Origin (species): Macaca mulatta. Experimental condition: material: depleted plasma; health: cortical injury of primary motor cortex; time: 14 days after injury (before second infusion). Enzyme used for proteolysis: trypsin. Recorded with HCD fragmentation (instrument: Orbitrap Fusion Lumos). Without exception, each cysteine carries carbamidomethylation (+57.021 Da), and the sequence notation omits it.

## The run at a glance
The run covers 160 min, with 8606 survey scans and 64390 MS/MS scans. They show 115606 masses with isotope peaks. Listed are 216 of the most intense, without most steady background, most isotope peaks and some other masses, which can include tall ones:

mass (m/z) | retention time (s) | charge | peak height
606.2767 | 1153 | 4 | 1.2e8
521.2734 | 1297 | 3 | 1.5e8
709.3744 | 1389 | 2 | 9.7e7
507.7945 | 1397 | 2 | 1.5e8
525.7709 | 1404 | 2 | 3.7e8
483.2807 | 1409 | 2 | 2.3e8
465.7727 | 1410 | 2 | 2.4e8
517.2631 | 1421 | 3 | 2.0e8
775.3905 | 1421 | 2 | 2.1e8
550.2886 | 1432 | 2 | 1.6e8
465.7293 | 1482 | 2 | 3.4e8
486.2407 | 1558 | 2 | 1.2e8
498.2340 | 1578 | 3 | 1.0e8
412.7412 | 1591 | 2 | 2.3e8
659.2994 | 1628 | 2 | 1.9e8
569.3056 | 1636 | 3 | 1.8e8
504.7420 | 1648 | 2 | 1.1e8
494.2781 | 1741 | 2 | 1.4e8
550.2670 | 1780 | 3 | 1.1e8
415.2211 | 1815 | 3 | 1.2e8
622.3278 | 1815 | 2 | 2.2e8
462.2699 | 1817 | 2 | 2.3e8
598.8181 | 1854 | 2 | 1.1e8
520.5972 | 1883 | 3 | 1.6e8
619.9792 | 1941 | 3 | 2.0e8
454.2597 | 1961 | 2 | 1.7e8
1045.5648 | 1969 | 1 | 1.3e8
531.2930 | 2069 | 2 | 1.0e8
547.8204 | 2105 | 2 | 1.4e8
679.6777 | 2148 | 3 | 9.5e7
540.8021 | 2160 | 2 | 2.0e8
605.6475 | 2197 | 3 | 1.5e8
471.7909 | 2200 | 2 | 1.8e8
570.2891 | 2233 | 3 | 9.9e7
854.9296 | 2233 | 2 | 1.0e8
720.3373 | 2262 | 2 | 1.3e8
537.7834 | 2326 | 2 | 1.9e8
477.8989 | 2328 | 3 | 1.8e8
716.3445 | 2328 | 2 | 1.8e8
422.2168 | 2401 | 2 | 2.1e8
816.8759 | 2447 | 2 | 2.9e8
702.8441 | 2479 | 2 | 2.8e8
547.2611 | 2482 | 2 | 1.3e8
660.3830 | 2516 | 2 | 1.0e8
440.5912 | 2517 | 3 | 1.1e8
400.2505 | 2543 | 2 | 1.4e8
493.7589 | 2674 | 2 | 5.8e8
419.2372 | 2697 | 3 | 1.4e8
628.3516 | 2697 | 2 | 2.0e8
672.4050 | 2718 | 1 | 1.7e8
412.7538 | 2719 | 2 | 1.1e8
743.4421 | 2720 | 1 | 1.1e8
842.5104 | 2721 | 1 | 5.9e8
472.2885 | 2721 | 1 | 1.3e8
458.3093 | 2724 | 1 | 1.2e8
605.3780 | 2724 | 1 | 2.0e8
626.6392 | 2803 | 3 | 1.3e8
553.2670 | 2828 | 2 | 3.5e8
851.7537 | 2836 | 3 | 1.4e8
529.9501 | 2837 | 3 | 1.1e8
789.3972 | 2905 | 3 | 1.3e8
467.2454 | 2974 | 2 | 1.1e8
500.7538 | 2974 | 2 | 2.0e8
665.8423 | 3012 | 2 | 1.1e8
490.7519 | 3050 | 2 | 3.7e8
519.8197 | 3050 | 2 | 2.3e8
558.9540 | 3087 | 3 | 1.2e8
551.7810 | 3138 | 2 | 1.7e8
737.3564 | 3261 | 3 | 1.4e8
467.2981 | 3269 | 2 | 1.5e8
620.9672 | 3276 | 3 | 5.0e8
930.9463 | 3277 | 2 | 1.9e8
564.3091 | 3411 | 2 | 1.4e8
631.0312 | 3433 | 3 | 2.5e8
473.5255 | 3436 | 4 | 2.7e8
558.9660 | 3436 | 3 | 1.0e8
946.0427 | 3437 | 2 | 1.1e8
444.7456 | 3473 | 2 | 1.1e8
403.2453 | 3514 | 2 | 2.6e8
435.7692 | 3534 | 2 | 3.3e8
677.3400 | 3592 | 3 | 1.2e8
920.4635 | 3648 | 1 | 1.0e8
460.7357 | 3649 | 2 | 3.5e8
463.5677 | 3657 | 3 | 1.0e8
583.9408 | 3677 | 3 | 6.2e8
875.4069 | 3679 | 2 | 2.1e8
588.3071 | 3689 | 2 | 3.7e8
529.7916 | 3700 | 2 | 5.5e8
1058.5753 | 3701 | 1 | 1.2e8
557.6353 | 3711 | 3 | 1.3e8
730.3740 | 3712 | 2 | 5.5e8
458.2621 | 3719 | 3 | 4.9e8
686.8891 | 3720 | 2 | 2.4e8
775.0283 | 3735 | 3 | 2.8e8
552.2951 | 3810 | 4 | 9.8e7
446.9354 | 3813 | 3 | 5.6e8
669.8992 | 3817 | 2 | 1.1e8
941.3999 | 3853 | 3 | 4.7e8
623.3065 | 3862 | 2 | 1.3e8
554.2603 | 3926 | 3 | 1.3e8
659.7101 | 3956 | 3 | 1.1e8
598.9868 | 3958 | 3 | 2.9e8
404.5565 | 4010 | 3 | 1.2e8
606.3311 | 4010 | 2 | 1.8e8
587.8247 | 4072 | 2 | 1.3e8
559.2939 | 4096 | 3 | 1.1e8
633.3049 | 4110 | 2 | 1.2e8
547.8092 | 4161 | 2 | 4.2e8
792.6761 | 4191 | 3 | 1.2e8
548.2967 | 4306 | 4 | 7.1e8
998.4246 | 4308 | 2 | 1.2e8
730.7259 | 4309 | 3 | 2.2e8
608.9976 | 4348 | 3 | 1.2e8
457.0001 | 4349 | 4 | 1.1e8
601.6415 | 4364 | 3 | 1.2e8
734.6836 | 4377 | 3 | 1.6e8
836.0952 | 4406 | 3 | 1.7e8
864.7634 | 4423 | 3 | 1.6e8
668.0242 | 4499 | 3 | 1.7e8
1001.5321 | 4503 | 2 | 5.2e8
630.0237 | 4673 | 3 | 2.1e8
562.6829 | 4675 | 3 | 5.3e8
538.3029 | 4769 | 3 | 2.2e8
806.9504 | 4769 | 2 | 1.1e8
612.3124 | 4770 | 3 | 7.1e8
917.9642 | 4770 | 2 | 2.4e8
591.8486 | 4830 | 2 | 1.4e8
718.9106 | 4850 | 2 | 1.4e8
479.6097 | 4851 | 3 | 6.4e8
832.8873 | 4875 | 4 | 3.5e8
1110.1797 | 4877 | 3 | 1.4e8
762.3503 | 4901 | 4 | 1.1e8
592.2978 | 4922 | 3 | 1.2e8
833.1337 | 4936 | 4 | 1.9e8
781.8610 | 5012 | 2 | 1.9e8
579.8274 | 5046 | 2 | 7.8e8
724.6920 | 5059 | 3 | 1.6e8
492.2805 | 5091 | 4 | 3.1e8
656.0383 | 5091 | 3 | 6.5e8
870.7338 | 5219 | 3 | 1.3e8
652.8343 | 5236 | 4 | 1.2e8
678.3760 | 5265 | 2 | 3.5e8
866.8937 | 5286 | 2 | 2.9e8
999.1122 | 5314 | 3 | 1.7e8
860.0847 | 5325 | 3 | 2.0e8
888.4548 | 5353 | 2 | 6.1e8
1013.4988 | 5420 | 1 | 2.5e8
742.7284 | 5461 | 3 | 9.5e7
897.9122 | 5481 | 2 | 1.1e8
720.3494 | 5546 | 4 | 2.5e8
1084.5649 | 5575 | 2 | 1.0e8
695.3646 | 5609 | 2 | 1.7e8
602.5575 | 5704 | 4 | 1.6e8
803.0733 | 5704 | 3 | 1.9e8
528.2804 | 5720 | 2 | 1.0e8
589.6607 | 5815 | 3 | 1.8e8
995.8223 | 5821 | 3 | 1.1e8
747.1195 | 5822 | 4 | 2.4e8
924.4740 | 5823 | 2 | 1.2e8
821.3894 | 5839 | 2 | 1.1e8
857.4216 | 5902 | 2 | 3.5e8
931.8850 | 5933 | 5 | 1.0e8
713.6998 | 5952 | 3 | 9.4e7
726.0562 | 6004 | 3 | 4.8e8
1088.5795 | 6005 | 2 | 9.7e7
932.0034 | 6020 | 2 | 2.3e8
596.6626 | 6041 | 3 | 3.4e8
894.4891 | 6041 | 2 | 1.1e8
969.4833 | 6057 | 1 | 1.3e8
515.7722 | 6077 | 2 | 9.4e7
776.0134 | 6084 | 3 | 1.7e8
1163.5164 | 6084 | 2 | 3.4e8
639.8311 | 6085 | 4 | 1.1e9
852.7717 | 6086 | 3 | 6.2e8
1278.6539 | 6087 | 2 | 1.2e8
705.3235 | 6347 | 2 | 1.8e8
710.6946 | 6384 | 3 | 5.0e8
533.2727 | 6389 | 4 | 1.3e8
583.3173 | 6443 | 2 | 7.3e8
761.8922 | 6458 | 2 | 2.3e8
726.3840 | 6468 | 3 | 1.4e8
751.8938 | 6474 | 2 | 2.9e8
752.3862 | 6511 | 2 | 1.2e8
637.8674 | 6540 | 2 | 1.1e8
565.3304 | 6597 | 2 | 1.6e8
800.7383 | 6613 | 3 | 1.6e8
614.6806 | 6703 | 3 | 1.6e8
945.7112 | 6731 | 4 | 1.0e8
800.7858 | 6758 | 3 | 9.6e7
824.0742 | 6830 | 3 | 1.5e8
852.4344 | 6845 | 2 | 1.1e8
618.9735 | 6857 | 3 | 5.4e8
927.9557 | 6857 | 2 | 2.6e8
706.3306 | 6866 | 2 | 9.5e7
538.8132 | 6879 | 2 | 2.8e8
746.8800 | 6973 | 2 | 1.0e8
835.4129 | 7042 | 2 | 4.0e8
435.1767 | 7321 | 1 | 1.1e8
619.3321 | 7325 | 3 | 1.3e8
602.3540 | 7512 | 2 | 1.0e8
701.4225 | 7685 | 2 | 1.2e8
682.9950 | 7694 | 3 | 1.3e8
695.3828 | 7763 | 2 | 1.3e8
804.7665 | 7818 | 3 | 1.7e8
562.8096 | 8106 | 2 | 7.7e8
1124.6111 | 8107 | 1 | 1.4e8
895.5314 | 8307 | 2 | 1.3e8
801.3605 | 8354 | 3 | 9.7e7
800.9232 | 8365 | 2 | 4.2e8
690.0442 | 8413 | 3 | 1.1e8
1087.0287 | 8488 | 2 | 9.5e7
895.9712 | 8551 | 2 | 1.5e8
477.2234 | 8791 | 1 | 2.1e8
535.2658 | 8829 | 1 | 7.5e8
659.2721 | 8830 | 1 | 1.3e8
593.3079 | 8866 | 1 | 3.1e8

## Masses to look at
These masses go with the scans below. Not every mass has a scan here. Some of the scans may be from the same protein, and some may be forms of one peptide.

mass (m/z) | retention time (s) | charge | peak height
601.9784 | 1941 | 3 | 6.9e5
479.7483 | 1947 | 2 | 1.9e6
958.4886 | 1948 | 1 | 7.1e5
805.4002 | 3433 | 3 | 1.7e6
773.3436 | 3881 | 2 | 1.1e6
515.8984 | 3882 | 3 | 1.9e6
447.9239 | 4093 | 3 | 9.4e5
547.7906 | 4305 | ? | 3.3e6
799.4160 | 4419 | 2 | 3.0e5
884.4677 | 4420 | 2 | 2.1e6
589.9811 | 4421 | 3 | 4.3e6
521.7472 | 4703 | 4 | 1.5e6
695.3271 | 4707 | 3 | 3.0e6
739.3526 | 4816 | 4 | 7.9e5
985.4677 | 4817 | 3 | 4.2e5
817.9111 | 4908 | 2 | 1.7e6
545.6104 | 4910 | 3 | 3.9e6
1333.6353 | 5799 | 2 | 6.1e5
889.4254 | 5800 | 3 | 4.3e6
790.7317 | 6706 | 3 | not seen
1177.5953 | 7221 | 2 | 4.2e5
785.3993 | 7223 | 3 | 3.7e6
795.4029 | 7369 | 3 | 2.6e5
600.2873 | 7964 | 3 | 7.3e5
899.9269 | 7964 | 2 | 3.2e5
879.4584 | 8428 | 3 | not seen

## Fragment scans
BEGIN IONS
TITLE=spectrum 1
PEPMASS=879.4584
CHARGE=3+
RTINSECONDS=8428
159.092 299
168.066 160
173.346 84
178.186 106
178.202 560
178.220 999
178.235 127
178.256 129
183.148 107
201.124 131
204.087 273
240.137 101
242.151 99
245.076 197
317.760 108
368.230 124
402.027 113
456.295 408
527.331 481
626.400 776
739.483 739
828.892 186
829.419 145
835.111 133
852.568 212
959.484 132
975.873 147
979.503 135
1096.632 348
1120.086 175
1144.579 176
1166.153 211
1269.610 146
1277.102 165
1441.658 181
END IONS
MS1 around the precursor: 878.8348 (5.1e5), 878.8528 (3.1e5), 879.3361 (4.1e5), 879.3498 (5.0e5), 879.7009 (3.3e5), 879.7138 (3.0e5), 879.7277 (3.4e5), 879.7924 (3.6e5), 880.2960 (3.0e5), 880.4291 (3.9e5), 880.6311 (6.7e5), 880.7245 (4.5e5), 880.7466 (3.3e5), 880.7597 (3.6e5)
Peak identities: 240.137 -> int. AAP | 242.151 -> int. VAA | 368.230 -> y3-NH3 | 456.295 -> y4 | 527.331 -> y5 | 626.400 -> y6 | 739.483 -> y7 | 852.568 -> y8 | 1096.632 -> y10 | 1269.610 -> b12 | 1441.658 -> b14
Peptide call: FGGVLHLSDLDDDGVDEIIVAAPLR
How sure: 90%
Protein: Phosphatidylinositol-glycan-specific phospholipase D (GPLD1, F7H5Q6)

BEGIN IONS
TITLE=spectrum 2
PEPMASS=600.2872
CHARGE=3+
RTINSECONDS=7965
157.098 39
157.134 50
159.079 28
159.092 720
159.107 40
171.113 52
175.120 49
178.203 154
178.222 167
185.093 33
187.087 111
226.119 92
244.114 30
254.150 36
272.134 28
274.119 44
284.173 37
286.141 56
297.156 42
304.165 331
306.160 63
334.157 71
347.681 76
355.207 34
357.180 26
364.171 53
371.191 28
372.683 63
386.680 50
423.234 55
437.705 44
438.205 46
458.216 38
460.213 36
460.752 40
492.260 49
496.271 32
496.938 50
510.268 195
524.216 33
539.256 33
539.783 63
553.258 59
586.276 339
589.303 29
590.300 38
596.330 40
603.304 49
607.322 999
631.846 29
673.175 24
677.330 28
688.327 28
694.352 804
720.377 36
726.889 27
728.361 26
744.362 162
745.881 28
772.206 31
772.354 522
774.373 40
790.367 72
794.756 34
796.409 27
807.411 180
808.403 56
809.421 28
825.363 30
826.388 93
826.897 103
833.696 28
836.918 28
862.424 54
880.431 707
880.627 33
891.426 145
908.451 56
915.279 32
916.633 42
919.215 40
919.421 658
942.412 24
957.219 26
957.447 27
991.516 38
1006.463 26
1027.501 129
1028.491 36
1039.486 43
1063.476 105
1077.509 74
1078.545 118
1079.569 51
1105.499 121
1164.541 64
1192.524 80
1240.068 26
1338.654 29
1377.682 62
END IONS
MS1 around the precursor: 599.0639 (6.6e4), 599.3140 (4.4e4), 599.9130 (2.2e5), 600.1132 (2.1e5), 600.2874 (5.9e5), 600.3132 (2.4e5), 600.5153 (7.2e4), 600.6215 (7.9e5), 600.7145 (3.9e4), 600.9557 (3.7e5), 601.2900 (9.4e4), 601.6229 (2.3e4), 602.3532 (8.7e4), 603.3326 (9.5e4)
Peak identities: 157.098 -> int. SP-CO | 159.092 -> imm W | 175.120 -> y1 | 185.093 -> int. SP | 272.134 -> b2 | 274.119 -> int. WS | 304.165 -> y5 2+ | 306.160 -> int. WF-CO | 334.157 -> int. WF | 347.681 -> y6 2+ | 386.680 -> b5 2+ | 423.234 -> y3 | 458.216 -> b3 | 460.213 -> b6 2+ | 492.260 -> y4-H2O | 510.268 -> y4 | 553.258 -> b7 2+ | 586.276 -> b4 | 589.303 -> y5-H2O | 590.300 -> y5-NH3 | 607.322 -> y5 | 677.330 -> y6-NH3 | 694.352 -> y6 | 744.362 -> a5 | 772.354 -> b5 | 862.424 -> y7-H2O | 880.431 -> y7 | 891.426 -> a6 | 919.421 -> b6 | 1027.501 -> y8 | 1077.509 -> a7 | 1105.499 -> b7 | 1164.541 -> a8 | 1192.524 -> b8
Peptide call: DRWQWFWSPSTFR
How sure: 99%
Protein: Apolipoprotein C-IV (APOC4, A0A5F8A7J9)
Probable second peptide in the scan: VADALTLAVGHVDDMPQALSALSDLHAHK/5 at m/z 599.91, with 171.113 -> b2 | 284.173 -> y2 | 286.141 -> b3 | 355.207 -> y3 | 357.180 -> b4 | 720.377 -> y6 | 807.411 -> y7

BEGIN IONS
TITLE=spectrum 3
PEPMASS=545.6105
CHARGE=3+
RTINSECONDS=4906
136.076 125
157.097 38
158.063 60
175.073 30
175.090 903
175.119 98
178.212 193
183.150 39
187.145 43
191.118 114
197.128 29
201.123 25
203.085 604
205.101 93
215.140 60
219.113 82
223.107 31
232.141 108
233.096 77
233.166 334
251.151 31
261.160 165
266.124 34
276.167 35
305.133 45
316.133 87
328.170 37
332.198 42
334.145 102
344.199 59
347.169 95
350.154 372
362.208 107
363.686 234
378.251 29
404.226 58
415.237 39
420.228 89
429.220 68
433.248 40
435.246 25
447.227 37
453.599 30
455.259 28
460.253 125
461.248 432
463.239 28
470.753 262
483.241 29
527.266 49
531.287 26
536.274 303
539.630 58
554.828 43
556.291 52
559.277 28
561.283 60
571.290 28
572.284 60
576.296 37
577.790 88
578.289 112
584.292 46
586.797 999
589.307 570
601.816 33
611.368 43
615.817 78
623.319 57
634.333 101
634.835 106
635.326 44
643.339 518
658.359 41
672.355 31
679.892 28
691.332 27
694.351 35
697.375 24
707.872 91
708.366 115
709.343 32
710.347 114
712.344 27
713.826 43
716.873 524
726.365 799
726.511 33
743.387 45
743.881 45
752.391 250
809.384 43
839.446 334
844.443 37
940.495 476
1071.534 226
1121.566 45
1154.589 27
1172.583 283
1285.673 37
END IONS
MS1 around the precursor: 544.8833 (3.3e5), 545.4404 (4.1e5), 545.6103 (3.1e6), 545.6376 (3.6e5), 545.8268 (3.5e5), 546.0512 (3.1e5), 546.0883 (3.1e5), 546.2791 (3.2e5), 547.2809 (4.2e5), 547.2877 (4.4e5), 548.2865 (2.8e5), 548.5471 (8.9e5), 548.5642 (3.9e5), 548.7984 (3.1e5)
Peak identities: 175.090 -> a2 | 175.119 -> y1 | 187.145 -> int. LT-CO | 191.118 -> int. AF-CO | 197.128 -> int. LT-H2O | 203.085 -> b2 | 205.101 -> int. TM-CO | 215.140 -> int. LT | 219.113 -> int. AF | 233.096 -> int. TM | 233.166 -> int. FL-CO | 251.151 -> int. LH | 261.160 -> int. FL | 266.124 -> int. HQ | 276.167 -> y2 | 316.133 -> int. TMT-H2O | 332.198 -> int. AFL | 334.145 -> int. TMT | 344.199 -> int. FLT-H2O | 350.154 -> b3 | 362.208 -> int. FLT | 363.686 -> y7 2+ | 404.226 -> y4 | 420.228 -> y8 2+ | 433.248 -> int. AFLT | 435.246 -> a4 | 447.227 -> int. LTMT | 461.248 -> y5 | 463.239 -> b4 | 470.753 -> y9 2+ | 483.241 -> int. MTLH | 527.266 -> y10-H2O 2+ | 536.274 -> y10 2+ | 572.284 -> y6-NH3 | 577.790 -> y11-H2O 2+ | 578.289 -> y11-NH3 2+ | 586.797 -> y11 2+ | 589.307 -> y6 | 634.333 -> y12-H2O 2+ | 634.835 -> y12-H2O 2+ iso1 | 643.339 -> y12 2+ | 707.872 -> y13-H2O 2+ | 709.343 -> y7-NH3 | 716.873 -> y13 2+ | 726.365 -> y7 | 743.387 -> y14-H2O 2+ | 743.881 -> y14-NH3 2+ | 752.391 -> y14 2+ | 839.446 -> y8 | 940.495 -> y9 | 1071.534 -> y10 | 1172.583 -> y11 | 1285.673 -> y12
Peptide call: MAFLTMTLHQGGATR
How sure: 99%
Protein: Phosphatidylinositol-glycan-specific phospholipase D (GPLD1, F7H5Q6)

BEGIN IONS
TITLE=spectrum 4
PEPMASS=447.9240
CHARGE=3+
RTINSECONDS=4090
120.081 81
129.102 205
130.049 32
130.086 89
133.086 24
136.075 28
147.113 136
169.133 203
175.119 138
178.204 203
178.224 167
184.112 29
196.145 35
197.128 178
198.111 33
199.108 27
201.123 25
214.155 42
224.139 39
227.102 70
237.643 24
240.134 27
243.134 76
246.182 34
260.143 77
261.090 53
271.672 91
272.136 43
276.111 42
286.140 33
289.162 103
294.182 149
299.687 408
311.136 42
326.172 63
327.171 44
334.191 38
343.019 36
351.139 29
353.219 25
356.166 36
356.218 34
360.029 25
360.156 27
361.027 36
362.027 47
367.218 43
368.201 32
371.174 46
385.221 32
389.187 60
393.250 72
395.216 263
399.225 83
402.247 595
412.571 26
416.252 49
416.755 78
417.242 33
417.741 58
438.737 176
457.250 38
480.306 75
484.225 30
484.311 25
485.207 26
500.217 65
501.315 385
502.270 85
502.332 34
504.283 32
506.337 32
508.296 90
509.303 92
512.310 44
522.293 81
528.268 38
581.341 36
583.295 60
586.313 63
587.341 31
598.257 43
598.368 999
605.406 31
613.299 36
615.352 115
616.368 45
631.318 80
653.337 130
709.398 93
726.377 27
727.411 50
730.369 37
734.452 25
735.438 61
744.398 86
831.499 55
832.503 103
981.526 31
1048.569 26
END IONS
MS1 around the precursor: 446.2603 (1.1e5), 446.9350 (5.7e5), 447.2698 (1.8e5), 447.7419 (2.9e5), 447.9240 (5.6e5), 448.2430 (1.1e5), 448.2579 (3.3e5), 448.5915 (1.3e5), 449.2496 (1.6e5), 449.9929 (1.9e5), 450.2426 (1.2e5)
Peak identities: 175.119 -> y1 | 260.143 -> b2 | 272.136 -> y2-NH3 | 289.162 -> y2 | 299.687 -> y5 2+ | 326.172 -> int. EPV | 356.218 -> int. ELL | 371.174 -> b3-H2O | 385.221 -> y3-NH3 | 389.187 -> b3 | 402.247 -> y3 | 484.311 -> int. KELL | 501.315 -> y4 | 502.270 -> b4 | 581.341 -> y5-NH3 | 598.368 -> y5 | 615.352 -> b5 | 709.398 -> y6-H2O | 727.411 -> y6 | 744.398 -> b6
Peptide call: MKELLEPVLNR
How sure: 99%
Protein: Apolipoprotein C-IV (APOC4, A0A5F8A7J9)
Probable second peptide in the scan: RTHLPEVFLVK/3 at m/z 446.94, with 147.113 -> y1 | 246.182 -> y2 | 395.216 -> b3 | 506.337 -> y4 | 508.296 -> b4 | 605.406 -> y5 | 831.499 -> y7

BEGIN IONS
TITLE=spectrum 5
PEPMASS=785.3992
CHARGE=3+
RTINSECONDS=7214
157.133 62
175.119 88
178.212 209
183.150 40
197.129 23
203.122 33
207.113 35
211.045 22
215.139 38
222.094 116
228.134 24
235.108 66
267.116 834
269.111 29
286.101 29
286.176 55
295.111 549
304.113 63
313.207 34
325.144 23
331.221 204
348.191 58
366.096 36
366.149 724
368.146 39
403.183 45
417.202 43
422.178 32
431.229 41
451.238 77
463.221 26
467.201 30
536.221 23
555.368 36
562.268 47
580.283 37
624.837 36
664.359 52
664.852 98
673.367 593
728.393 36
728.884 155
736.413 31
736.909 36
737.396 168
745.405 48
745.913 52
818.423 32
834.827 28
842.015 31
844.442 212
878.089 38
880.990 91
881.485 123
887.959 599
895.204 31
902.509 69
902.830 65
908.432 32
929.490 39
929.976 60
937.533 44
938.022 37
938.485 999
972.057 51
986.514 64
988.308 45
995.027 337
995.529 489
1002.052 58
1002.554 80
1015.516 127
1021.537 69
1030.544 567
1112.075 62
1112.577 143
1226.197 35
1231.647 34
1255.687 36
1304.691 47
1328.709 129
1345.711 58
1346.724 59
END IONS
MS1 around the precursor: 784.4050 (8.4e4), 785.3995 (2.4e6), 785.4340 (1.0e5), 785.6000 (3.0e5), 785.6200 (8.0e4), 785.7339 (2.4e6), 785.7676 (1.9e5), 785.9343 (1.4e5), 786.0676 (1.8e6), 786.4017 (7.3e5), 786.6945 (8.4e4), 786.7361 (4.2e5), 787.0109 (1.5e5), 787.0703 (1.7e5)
Peak identities: 175.119 -> y1 | 197.129 -> int. LT-H2O | 207.113 -> int. YA-CO | 215.139 -> int. LT | 228.134 -> int. VQ | 235.108 -> int. YA | 267.116 -> a2 | 286.101 -> int. TSD-H2O | 286.176 -> int. ALT | 295.111 -> b2 | 304.113 -> int. TSD | 331.221 -> y2 | 348.191 -> int. YAL | 366.149 -> b3 | 403.183 -> int. TSDV | 417.202 -> int. LTSD | 562.268 -> b5-H2O | 580.283 -> b5 | 624.837 -> y11 2+ | 664.359 -> y12-H2O 2+ | 664.852 -> y12-NH3 2+ | 673.367 -> y12 2+ | 728.393 -> y13-H2O 2+ | 728.884 -> y13-NH3 2+ | 737.396 -> y13 2+ | 844.442 -> y15 2+ | 887.959 -> y16 2+ | 908.432 -> y8-NH3 | 929.976 -> y17-NH3 2+ | 938.485 -> y17 2+ | 986.514 -> y18-NH3 2+ | 995.027 -> y18 2+ | 995.529 -> y18 2+ iso1 | 1021.537 -> y19-H2O 2+ | 1030.544 -> y19 2+ | 1112.075 -> y20 2+ | 1112.577 -> y20 2+ iso1 | 1231.647 -> y11-NH3 | 1328.709 -> y12-NH3 | 1345.711 -> y12 | 1346.724 -> y12 iso1
Peptide call: MYALTSDVQPPLLSTFSGDRR
How sure: 99%
Protein: Phosphatidylinositol-glycan-specific phospholipase D (GPLD1, F7H5Q6)

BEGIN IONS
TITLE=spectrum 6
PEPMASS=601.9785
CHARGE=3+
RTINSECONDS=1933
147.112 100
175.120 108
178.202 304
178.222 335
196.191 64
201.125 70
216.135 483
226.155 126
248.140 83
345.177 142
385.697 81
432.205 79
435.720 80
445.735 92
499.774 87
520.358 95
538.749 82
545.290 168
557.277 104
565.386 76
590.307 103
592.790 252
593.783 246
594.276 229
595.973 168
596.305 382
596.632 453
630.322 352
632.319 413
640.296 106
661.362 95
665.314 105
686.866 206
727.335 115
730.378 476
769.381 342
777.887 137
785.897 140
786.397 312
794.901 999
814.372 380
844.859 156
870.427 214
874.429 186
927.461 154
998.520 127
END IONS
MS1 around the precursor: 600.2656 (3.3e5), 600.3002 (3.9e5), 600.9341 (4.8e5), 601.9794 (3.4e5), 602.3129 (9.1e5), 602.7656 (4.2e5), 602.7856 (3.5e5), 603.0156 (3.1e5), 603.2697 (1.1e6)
Peak identities: 175.120 -> y1 | 201.125 -> int. SL | 216.135 -> b2 | 345.177 -> b3 | 432.205 -> b4 | 435.720 -> y7 2+ | 545.290 -> b5 | 595.973 -> precursor-H2O 3+ | 596.305 -> precursor-NH3 3+ | 630.322 -> b11 2+ | 632.319 -> y5 | 686.866 -> b12 2+ | 730.378 -> y12 2+ | 769.381 -> y6 | 785.897 -> y13-H2O 2+ | 794.901 -> y13 2+ | 870.427 -> y7 | 998.520 -> y8
Peptide call: SKESLFNKTHSLCPR
How sure: 99%
Protein: Apolipoprotein C-IV (APOC4, A0A5F8A7J9)

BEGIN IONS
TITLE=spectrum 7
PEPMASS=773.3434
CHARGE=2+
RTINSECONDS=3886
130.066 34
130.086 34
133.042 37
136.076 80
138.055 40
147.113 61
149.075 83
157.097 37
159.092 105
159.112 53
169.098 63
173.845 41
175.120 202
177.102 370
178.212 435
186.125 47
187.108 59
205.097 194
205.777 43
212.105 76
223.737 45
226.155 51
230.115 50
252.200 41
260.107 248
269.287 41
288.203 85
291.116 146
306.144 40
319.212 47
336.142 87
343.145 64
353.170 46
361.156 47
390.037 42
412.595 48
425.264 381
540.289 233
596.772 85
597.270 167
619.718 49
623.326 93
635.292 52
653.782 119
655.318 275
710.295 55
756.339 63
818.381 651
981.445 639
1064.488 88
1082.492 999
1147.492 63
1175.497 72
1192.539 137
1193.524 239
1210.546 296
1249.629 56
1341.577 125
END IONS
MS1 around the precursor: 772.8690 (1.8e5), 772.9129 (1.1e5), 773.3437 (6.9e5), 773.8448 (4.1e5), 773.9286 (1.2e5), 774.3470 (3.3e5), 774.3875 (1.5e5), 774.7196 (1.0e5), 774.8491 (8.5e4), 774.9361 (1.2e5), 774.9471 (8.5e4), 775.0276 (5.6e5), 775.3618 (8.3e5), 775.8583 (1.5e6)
Peak identities: 136.076 -> imm Y | 175.120 -> y1 | 177.102 -> a2 | 205.097 -> b2 | 212.105 -> int. QT-H2O | 230.115 -> int. QT | 260.107 -> int. MQ | 288.203 -> y2 | 336.142 -> b3 | 343.145 -> int. MQT-H2O | 361.156 -> int. MQT | 425.264 -> y3 | 540.289 -> y4 | 596.772 -> y9-H2O 2+ | 597.270 -> y9-NH3 2+ | 655.318 -> y5 | 710.295 -> b6-H2O | 818.381 -> y6 | 981.445 -> y7 | 1064.488 -> y8-H2O | 1082.492 -> y8 | 1192.539 -> y9-H2O | 1193.524 -> y9-NH3 | 1210.546 -> y9
Peptide call: GFMQTYYDDHLR
How sure: 99%
Protein: Apolipoprotein C-IV (APOC4, A0A5F8A7J9)

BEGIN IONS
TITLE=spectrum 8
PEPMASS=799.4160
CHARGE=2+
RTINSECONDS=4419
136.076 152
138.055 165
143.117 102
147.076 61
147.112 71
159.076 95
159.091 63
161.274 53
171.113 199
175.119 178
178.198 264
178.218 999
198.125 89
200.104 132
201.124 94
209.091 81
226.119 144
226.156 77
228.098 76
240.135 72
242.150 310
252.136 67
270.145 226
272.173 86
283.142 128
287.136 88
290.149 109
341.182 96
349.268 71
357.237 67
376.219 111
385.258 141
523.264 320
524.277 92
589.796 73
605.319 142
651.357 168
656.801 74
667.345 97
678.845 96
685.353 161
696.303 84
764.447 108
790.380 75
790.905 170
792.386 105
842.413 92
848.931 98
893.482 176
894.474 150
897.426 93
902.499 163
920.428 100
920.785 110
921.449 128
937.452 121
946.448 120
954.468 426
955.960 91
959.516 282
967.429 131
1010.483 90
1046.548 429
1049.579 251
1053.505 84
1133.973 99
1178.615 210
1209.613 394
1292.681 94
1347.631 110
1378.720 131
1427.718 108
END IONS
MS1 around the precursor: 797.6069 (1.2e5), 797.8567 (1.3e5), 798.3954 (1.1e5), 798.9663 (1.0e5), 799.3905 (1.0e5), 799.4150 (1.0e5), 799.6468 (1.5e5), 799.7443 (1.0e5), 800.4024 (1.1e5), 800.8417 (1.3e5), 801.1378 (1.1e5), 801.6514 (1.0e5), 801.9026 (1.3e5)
Peak identities: 136.076 -> imm Y | 143.117 -> a2 | 147.112 -> y1 | 171.113 -> b2 | 242.150 -> b3 | 290.149 -> int. AAF | 678.845 -> y12 2+ | 790.905 -> precursor-NH3 2+ | 902.499 -> y8 | 959.516 -> y9 | 1046.548 -> y10 | 1209.613 -> y11 | 1427.718 -> y13
Peptide call: VAAFYSGPSLSNKEK
How sure: 99%
Protein: Phosphatidylinositol-glycan-specific phospholipase D (GPLD1, F7H5Q6)

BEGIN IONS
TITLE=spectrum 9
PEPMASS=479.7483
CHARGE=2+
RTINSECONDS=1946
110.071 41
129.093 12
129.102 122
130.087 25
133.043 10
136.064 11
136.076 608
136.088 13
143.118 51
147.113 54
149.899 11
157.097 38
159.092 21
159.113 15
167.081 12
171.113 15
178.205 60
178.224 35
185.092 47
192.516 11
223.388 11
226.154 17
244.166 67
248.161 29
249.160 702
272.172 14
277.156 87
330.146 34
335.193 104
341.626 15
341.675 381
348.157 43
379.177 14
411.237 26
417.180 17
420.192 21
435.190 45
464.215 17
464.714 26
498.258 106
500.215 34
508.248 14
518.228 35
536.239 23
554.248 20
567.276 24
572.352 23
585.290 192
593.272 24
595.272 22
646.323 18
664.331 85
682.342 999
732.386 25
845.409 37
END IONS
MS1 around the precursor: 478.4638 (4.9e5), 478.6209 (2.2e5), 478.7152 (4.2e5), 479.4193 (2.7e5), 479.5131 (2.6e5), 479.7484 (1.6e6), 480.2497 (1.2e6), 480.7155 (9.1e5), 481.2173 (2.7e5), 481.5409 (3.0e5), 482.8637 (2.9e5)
Peak identities: 129.102 -> y1-H2O | 130.087 -> y1-NH3 | 136.076 -> imm Y | 147.113 -> y1 | 157.097 -> int. PS-CO | 167.081 -> int. PS-H2O | 185.092 -> int. PS | 248.161 -> y2 | 249.160 -> a2 | 277.156 -> b2 | 330.146 -> int. YPS-H2O | 335.193 -> y3 | 341.675 -> y6 2+ | 348.157 -> int. YPS | 435.190 -> int. PSYS | 498.258 -> y4 | 536.239 -> int. PSYST | 567.276 -> y5-H2O | 585.290 -> y5 | 664.331 -> y6-H2O | 682.342 -> y6 | 845.409 -> y7
Peptide call: LYPSYSTK
How sure: 99%
Protein: Phosphatidylinositol-glycan-specific phospholipase D (GPLD1, F7H5Q6)

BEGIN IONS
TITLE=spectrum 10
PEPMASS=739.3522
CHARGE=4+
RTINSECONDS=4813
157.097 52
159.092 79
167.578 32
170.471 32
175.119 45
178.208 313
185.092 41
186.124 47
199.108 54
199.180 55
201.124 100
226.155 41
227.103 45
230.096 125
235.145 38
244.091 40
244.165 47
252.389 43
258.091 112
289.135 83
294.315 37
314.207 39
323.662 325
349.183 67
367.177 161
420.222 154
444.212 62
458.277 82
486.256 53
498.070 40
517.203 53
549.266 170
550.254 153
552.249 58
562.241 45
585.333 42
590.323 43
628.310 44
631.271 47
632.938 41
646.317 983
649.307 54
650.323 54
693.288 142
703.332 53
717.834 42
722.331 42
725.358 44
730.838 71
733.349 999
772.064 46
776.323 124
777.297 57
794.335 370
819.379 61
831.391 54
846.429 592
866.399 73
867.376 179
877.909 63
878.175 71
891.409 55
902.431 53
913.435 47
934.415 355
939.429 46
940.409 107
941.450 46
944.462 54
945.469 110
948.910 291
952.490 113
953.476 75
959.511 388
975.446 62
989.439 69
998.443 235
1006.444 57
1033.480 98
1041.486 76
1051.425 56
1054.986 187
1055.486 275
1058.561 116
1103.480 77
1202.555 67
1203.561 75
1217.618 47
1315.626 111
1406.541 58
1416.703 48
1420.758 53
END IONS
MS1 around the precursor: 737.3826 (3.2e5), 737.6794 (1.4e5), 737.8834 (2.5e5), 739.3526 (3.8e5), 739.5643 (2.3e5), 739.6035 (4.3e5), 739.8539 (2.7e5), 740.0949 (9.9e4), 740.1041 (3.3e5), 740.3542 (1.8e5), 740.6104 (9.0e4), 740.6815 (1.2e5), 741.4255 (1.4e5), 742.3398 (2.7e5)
Peak identities: 157.097 -> int. SP-CO | 159.092 -> imm W | 175.119 -> y1 | 185.092 -> int. SP | 199.108 -> int. TP | 201.124 -> int. IS | 227.103 -> int. PE | 230.096 -> int. PC-CO | 258.091 -> int. PC | 289.135 -> b2 | 314.207 -> int. LIS | 323.662 -> y6 2+ | 349.183 -> y3 | 367.177 -> y7 2+ | 420.222 -> y4 | 517.203 -> b8-H2O 2+ | 549.266 -> y5 | 562.241 -> b4 | 628.310 -> y6-H2O | 632.938 -> b15 3+ | 646.317 -> y6 | 693.288 -> b5 | 733.349 -> y7 | 776.323 -> b6-H2O | 777.297 -> b6-NH3 | 794.335 -> b6 | 846.429 -> y8 | 867.376 -> b14 2+ | 940.409 -> b15-NH3 2+ | 948.910 -> b15 2+ | 952.490 -> y17 2+ | 959.511 -> y9 | 989.439 -> b16-H2O 2+ | 998.443 -> b16 2+ | 1051.425 -> b8 | 1054.986 -> b17 2+ | 1055.486 -> b17 2+ iso1 | 1203.561 -> b20 2+ | 1406.541 -> b11 | 1420.758 -> y13
Peptide call: CKSWMTPCPEEKAQYVLISPEASSR
How sure: 99%
Protein: Phosphatidylinositol-glycan-specific phospholipase D (GPLD1, F7H5Q6)

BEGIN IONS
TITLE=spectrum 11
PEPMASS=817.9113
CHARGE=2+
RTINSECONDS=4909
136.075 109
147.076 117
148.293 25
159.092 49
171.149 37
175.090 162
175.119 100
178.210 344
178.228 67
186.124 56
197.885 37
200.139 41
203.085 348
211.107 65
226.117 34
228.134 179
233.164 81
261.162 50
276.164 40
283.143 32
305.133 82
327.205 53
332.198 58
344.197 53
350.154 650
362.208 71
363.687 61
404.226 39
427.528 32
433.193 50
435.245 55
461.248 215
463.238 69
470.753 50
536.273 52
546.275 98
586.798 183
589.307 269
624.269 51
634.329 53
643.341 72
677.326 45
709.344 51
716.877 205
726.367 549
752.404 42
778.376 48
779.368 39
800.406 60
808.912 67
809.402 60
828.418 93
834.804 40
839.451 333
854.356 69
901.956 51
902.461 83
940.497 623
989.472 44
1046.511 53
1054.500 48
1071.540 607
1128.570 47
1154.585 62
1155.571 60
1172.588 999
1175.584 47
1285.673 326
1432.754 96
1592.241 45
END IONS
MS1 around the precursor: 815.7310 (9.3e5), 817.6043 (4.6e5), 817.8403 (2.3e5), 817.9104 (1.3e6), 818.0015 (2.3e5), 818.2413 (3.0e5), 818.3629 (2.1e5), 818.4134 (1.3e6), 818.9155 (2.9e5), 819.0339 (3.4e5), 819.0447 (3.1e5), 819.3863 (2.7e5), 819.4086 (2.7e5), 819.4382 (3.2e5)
Same neutral mass as scan 3, at another charge and at about the same time. The peaks in common include that scan's y9 2+, y10, y10 2+, y11, y11 2+, y12, y12 2+ and y13 2+.
Peak identities: 175.090 -> a2 | 175.119 -> y1 | 203.085 -> b2 | 233.164 -> int. FL-CO | 261.162 -> int. FL | 276.164 -> y2 | 332.198 -> int. AFL | 344.197 -> int. FLT-H2O | 350.154 -> b3 | 362.208 -> int. FLT | 363.687 -> y7 2+ | 404.226 -> y4 | 435.245 -> a4 | 461.248 -> y5 | 463.238 -> b4 | 470.753 -> y9 2+ | 536.273 -> y10 2+ | 546.275 -> b5-H2O | 586.798 -> y11 2+ | 589.307 -> y6 | 634.329 -> y12-H2O 2+ | 643.341 -> y12 2+ | 709.344 -> y7-NH3 | 716.877 -> y13 2+ | 726.367 -> y7 | 808.912 -> precursor-H2O 2+ | 809.402 -> precursor-NH3 2+ | 839.451 -> y8 | 940.497 -> y9 | 1046.511 -> b9 | 1071.540 -> y10 | 1154.585 -> y11-H2O | 1155.571 -> y11-NH3 | 1172.588 -> y11 | 1285.673 -> y12
Peptide call: MAFLTMTLHQGGATR
How sure: 99%
Protein: Phosphatidylinositol-glycan-specific phospholipase D (GPLD1, F7H5Q6)

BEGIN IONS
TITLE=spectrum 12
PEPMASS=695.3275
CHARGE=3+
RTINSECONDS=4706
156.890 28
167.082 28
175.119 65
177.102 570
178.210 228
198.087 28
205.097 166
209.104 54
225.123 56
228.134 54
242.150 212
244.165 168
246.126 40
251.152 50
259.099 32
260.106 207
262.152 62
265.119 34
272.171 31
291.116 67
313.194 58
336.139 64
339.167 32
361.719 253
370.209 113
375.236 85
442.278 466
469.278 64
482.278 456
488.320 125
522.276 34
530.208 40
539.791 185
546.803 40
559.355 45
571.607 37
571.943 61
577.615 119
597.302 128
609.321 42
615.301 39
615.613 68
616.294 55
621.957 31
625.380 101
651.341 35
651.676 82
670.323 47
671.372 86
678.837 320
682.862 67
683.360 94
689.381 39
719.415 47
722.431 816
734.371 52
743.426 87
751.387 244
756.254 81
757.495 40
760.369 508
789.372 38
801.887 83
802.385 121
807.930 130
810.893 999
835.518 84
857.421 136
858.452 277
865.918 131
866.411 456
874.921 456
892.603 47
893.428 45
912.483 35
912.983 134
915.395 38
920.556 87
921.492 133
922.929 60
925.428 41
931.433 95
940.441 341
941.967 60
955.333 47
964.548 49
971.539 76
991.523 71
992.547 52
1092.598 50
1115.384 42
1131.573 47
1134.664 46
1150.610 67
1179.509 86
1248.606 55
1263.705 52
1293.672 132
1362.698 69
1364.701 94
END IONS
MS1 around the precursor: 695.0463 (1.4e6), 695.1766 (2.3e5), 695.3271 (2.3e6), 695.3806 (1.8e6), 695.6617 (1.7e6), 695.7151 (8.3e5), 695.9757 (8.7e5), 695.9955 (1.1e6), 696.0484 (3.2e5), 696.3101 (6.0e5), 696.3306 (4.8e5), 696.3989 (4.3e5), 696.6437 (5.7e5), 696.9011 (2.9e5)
Relative to scan 7, the neutral mass is about 538.29 Da heavier. The peaks in common include that scan's b2, b3 and y1.
Peak identities: 175.119 -> y1 | 177.102 -> a2 | 205.097 -> b2 | 251.152 -> int. HL | 260.106 -> int. MQ | 265.119 -> int. TY | 272.171 -> y2 | 336.139 -> b3 | 442.278 -> y4 | 482.278 -> y8 2+ | 522.276 -> int. DHLR | 539.791 -> y9 2+ | 597.302 -> y10 2+ | 670.323 -> y11-NH3 2+ | 678.837 -> y11 2+ | 760.369 -> y12 2+ | 801.887 -> y13-H2O 2+ | 802.385 -> y13-NH3 2+ | 810.893 -> y13 2+ | 865.918 -> y14-H2O 2+ | 866.411 -> y14-NH3 2+ | 874.921 -> y14 2+ | 931.433 -> y15-H2O 2+ | 940.441 -> y15 2+
Peptide call: GFMQTYYDDHLRDLGPR
How sure: 99%
Protein: Apolipoprotein C-IV (APOC4, A0A5F8A7J9)
Probable second peptide in the scan: LQQVLHAGSGPCLPHLLSR/3 at m/z 695.05, with 242.150 -> b2 | 262.152 -> y2 | 370.209 -> b3 | 375.236 -> y3 | 469.278 -> b4 | 488.320 -> y4 | 625.380 -> y5 | 719.415 -> b6 | 722.431 -> y6 | 835.518 -> y7 | 1092.598 -> y9 | 1293.672 -> y12

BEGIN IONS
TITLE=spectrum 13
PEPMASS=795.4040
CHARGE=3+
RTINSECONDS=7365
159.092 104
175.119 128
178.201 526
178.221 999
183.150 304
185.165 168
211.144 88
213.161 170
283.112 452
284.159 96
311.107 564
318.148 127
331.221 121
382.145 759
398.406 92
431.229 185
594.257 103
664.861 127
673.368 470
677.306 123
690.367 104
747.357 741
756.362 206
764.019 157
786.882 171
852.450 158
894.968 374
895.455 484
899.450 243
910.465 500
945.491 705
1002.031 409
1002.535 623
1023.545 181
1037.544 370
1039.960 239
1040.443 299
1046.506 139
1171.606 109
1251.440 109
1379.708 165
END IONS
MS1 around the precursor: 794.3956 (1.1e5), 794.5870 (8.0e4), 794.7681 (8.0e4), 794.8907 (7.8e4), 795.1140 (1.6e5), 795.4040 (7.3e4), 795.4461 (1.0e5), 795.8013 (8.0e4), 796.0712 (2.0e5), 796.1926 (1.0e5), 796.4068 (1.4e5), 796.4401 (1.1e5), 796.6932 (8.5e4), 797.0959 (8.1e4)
Peak identities: no ion series assigned
Peptide call: no confident match

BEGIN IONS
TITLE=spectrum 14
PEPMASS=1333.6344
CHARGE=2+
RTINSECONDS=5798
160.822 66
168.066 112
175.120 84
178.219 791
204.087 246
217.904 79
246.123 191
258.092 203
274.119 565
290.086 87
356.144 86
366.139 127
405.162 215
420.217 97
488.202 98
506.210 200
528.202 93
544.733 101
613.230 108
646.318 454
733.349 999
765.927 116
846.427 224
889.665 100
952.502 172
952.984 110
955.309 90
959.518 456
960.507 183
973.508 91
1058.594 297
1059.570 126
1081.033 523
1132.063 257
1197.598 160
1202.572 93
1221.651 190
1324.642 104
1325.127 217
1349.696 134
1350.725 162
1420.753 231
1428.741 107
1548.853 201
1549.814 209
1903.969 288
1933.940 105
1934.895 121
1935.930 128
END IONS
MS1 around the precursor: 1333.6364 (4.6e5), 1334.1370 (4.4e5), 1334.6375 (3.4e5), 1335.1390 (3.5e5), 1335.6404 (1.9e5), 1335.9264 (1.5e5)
Against scan 10, the neutral mass is about 288.13 Da lighter. The peaks in common include scan 10's y1, y4, y6, y7, y8, y9, y13 and y17 2+. Moved by the same mass: scan 10's b4 to 274.119 (b2 here), b5 to 405.162 (b3 here), b6 to 506.210 (b4 here).
Peak identities: 175.120 -> y1 | 246.123 -> a2 | 258.092 -> int. PC | 274.119 -> b2 | 356.144 -> int. PEE | 405.162 -> b3 | 420.217 -> y4 | 488.202 -> b4-H2O | 506.210 -> b4 | 613.230 -> int. PCPEE | 646.318 -> y6 | 733.349 -> y7 | 765.927 -> y14-H2O 2+ | 846.427 -> y8 | 952.502 -> y17 2+ | 959.518 -> y9 | 1058.594 -> y10 | 1081.033 -> y19 2+ | 1221.651 -> y11 | 1324.642 -> precursor-H2O 2+ | 1325.127 -> precursor-NH3 2+ | 1349.696 -> y12 | 1420.753 -> y13 | 1548.853 -> y14 | 1903.969 -> y17 | 1933.940 -> b16
Peptide call: SWMTPCPEEKAQYVLISPEASSR
How sure: 99%
Protein: Phosphatidylinositol-glycan-specific phospholipase D (GPLD1, F7H5Q6)

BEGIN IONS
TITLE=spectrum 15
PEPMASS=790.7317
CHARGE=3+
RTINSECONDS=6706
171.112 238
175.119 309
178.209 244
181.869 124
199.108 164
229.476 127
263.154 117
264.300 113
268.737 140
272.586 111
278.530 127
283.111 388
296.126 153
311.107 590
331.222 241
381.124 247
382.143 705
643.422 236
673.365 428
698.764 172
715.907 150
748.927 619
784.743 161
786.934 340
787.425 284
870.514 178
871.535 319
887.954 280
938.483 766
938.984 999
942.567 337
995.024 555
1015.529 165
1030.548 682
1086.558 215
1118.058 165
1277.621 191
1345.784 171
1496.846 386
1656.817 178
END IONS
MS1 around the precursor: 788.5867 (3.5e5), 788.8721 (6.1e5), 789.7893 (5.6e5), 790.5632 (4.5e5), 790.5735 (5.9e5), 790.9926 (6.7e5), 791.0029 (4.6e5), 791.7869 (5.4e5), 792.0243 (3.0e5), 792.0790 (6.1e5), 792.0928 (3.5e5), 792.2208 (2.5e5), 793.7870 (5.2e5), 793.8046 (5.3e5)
Relative to scan 5, this peptide measures about 16.00 Da heavier. Recurring here: that scan's y1, y2, y12 2+, y16 2+, y17 2+, y18 2+ and y19 2+. Shifted by that mass: scan 5's b2 to 311.107, b3 to 382.143.
Peak identities: 175.119 -> y1 | 283.111 -> a2 | 311.107 -> b2 | 331.222 -> y2 | 382.143 -> b3 | 673.365 -> y12 2+ | 786.934 -> y14 2+ | 887.954 -> y16 2+ | 938.483 -> y17 2+ | 938.984 -> y17 2+ iso1 | 995.024 -> y18 2+ | 1030.548 -> y19 2+
Peptide call: M(ox)YALTSDVQPPLLSTFSGDRR
How sure: 90%
Protein: Phosphatidylinositol-glycan-specific phospholipase D (GPLD1, F7H5Q6)

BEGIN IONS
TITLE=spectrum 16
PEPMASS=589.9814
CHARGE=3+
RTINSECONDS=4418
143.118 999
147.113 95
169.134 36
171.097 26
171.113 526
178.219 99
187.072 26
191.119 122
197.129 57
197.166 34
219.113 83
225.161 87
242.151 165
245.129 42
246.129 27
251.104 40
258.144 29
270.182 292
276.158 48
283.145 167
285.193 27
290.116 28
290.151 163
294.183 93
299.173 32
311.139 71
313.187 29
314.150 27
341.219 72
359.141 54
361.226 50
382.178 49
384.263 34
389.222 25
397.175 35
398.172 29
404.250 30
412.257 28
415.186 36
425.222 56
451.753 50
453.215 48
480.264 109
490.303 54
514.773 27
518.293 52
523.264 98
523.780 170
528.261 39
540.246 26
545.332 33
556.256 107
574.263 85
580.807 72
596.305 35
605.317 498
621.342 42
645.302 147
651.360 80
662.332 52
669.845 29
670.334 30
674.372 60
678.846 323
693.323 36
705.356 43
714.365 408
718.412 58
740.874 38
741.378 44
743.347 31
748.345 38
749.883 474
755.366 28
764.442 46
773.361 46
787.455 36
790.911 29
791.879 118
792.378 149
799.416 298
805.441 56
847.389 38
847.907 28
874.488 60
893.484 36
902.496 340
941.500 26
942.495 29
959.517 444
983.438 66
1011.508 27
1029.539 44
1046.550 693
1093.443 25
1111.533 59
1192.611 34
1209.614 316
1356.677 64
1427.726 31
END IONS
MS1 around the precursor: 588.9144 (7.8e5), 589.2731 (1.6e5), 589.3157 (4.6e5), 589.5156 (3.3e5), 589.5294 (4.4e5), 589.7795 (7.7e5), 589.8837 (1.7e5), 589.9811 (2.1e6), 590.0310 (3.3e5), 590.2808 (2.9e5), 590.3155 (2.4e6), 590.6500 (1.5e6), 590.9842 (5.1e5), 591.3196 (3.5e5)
Relative to scan 8, this peptide measures about 170.10 Da heavier. Recurring here: that scan's y1, y8, y9, y10, y11, y12 2+ and y13. Shifted by that mass: scan 8's b2 to 341.219 (b4 here), b3 to 412.257 (b5 here).
Peak identities: 143.118 -> a2 | 147.113 -> y1 | 171.113 -> b2 | 191.119 -> int. AF-CO | 219.113 -> int. AF | 242.151 -> int. VAA | 251.104 -> int. YS | 258.144 -> y2-H2O | 270.182 -> b3 | 276.158 -> y2 | 283.145 -> int. FY-CO | 290.151 -> int. AAF | 311.139 -> int. FY | 341.219 -> b4 | 382.178 -> int. AFY | 384.263 -> a5 | 389.222 -> int. VAAF | 398.172 -> int. FYS | 404.250 -> y3 | 412.257 -> b5 | 451.753 -> y8 2+ | 453.215 -> int. AAFY | 480.264 -> y9 2+ | 514.773 -> y10-H2O 2+ | 518.293 -> y4 | 523.780 -> y10 2+ | 596.305 -> y11-H2O 2+ | 669.845 -> y12-H2O 2+ | 670.334 -> y12-NH3 2+ | 678.846 -> y12 2+ | 705.356 -> y13-H2O 2+ | 714.365 -> y13 2+ | 718.412 -> y6 | 740.874 -> y14-H2O 2+ | 741.378 -> y14-NH3 2+ | 749.883 -> y14 2+ | 790.911 -> y15-NH3 2+ | 799.416 -> y15 2+ | 805.441 -> y7 | 902.496 -> y8 | 941.500 -> y9-H2O | 942.495 -> y9-NH3 | 959.517 -> y9 | 1046.550 -> y10 | 1209.614 -> y11 | 1356.677 -> y12 | 1427.726 -> y13
Peptide call: GIVAAFYSGPSLSNKEK
How sure: 99%
Protein: Phosphatidylinositol-glycan-specific phospholipase D (GPLD1, F7H5Q6)

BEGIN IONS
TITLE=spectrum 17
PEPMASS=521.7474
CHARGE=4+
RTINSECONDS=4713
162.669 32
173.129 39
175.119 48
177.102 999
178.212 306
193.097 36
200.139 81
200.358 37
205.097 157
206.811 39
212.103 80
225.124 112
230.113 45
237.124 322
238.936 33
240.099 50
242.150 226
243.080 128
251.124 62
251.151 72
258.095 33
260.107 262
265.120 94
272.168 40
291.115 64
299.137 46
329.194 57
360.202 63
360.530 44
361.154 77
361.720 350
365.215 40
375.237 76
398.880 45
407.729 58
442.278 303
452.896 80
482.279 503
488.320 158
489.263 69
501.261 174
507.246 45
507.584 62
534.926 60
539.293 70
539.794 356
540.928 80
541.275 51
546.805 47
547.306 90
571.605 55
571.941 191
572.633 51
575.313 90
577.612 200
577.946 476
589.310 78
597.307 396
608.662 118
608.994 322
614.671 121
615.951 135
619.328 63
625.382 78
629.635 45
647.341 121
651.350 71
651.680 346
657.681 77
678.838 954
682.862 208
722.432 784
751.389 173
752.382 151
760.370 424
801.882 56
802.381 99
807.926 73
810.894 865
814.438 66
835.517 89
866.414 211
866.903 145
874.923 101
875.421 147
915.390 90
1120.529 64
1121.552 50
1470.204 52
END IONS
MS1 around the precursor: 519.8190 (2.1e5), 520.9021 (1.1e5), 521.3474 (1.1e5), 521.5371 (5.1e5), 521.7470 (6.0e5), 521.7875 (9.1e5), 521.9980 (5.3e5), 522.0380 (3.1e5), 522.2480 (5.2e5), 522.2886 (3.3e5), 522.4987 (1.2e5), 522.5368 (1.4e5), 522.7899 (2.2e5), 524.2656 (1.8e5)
The same neutral mass as scan 12, in a different charge state and at about the same time. The peaks in common include scan 12's y4, y8 2+, y9 2+, y10 2+, y11 2+, y12 2+, y13 2+ and y14 2+.
Peak identities: 175.119 -> y1 | 177.102 -> a2 | 205.097 -> b2 | 212.103 -> int. QT-H2O | 230.113 -> int. QT | 237.124 -> int. TY-CO | 251.151 -> int. HL | 260.107 -> int. MQ | 265.120 -> int. TY | 329.194 -> y3 | 361.154 -> int. MQT | 442.278 -> y4 | 452.896 -> y11 3+ | 482.279 -> y8 2+ | 507.246 -> y12 3+ | 507.584 -> y12 3+ iso1 | 539.293 -> y5-H2O | 539.794 -> y9 2+ | 540.928 -> y13 3+ | 597.307 -> y10 2+ | 678.838 -> y11 2+ | 760.370 -> y12 2+ | 801.882 -> y13-H2O 2+ | 802.381 -> y13-NH3 2+ | 810.894 -> y13 2+ | 866.414 -> y14-NH3 2+ | 874.923 -> y14 2+ | 875.421 -> y14 2+ iso1
Peptide call: GFMQTYYDDHLRDLGPR
How sure: 99%
Protein: Apolipoprotein C-IV (APOC4, A0A5F8A7J9)
Probable second peptide in the scan: LQQVLHAGSGPCLPHLLSR/4 at m/z 521.54, with 242.150 -> b2 | 375.237 -> y3 | 488.320 -> y4 | 625.382 -> y5 | 722.432 -> y6 | 835.517 -> y7

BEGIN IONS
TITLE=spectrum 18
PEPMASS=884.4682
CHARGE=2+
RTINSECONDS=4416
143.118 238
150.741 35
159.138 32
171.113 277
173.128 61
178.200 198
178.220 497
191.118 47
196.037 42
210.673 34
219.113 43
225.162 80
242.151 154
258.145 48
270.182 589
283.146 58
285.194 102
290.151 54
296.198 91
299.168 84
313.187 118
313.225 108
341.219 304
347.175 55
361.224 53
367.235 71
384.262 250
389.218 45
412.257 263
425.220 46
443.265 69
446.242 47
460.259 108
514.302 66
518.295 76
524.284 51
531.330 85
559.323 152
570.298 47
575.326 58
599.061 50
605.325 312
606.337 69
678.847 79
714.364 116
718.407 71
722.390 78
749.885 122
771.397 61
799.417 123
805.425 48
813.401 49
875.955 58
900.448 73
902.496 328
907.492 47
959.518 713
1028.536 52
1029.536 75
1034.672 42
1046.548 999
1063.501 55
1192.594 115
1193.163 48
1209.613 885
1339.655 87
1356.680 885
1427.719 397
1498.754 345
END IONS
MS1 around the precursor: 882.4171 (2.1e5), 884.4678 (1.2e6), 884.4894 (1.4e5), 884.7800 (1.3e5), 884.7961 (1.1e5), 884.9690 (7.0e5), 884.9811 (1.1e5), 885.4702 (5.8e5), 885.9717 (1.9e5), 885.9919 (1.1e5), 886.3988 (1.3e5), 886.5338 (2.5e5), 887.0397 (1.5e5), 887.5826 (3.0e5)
Same neutral mass as scan 16, at another charge and at about the same time. The peaks in common include scan 16's y10, y11, y12, y12 2+, y13, y13 2+, y14 2+ and y15 2+.
Peak identities: 143.118 -> a2 | 171.113 -> b2 | 191.118 -> int. AF-CO | 219.113 -> int. AF | 242.151 -> int. VAA | 258.145 -> y2-H2O | 270.182 -> b3 | 290.151 -> int. AAF | 313.225 -> a4 | 341.219 -> b4 | 384.262 -> a5 | 389.218 -> int. VAAF | 412.257 -> b5 | 443.265 -> int. LSNK | 518.295 -> y4 | 531.330 -> a6 | 559.323 -> b6 | 605.325 -> y5 | 678.847 -> y12 2+ | 714.364 -> y13 2+ | 718.407 -> y6 | 722.390 -> b7 | 749.885 -> y14 2+ | 799.417 -> y15 2+ | 875.955 -> precursor-NH3 2+ | 902.496 -> y8 | 959.518 -> y9 | 1028.536 -> y10-H2O | 1046.548 -> y10 | 1192.594 -> y11-NH3 | 1209.613 -> y11 | 1339.655 -> y12-NH3 | 1356.680 -> y12 | 1427.719 -> y13 | 1498.754 -> y14
Peptide call: GIVAAFYSGPSLSNKEK
How sure: 99%
Protein: Phosphatidylinositol-glycan-specific phospholipase D (GPLD1, F7H5Q6)

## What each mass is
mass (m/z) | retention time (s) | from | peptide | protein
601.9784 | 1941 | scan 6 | SKESLFNKTHSLCPR | APOC4
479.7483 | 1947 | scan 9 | LYPSYSTK | GPLD1
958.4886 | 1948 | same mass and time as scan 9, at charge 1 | LYPSYSTK | GPLD1
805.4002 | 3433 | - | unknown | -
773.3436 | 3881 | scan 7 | GFMQTYYDDHLR | APOC4
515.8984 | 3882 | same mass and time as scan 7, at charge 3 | GFMQTYYDDHLR | APOC4
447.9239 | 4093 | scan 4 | MKELLEPVLNR | APOC4
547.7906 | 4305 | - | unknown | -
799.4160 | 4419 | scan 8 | VAAFYSGPSLSNKEK | GPLD1
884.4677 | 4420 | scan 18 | GIVAAFYSGPSLSNKEK | GPLD1
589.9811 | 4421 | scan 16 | GIVAAFYSGPSLSNKEK | GPLD1
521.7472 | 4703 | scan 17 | GFMQTYYDDHLRDLGPR | APOC4
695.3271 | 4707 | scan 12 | GFMQTYYDDHLRDLGPR | APOC4
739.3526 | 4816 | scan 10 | CKSWMTPCPEEKAQYVLISPEASSR | GPLD1
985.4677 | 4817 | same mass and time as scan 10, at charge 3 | CKSWMTPCPEEKAQYVLISPEASSR | GPLD1
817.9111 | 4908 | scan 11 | MAFLTMTLHQGGATR | GPLD1
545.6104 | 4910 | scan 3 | MAFLTMTLHQGGATR | GPLD1
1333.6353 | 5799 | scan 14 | SWMTPCPEEKAQYVLISPEASSR | GPLD1
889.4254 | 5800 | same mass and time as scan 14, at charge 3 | SWMTPCPEEKAQYVLISPEASSR | GPLD1
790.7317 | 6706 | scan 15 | M(ox)YALTSDVQPPLLSTFSGDRR | GPLD1
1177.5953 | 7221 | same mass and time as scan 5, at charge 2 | MYALTSDVQPPLLSTFSGDRR | GPLD1
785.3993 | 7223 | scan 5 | MYALTSDVQPPLLSTFSGDRR | GPLD1
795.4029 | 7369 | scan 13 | unknown | -
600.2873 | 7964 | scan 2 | DRWQWFWSPSTFR | APOC4
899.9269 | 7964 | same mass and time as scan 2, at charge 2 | DRWQWFWSPSTFR | APOC4
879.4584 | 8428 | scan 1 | FGGVLHLSDLDDDGVDEIIVAAPLR | GPLD1

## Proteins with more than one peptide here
- Scans 1, 3, 5, 8, 9, 10, 11, 14, 15, 16 and 18: 8 peptides of Phosphatidylinositol-glycan-specific phospholipase D (GPLD1, F7H5Q6). These scans cover residues 235-242, 552-568, 686-721, 725-749 and 782-806 of its 847 residues.
- Scans 2, 4, 6, 7, 12 and 17: 5 peptides of Apolipoprotein C-IV (APOC4, A0A5F8A7J9). These scans cover residues 54-64, 67-96 and 104-118 of its 127 residues.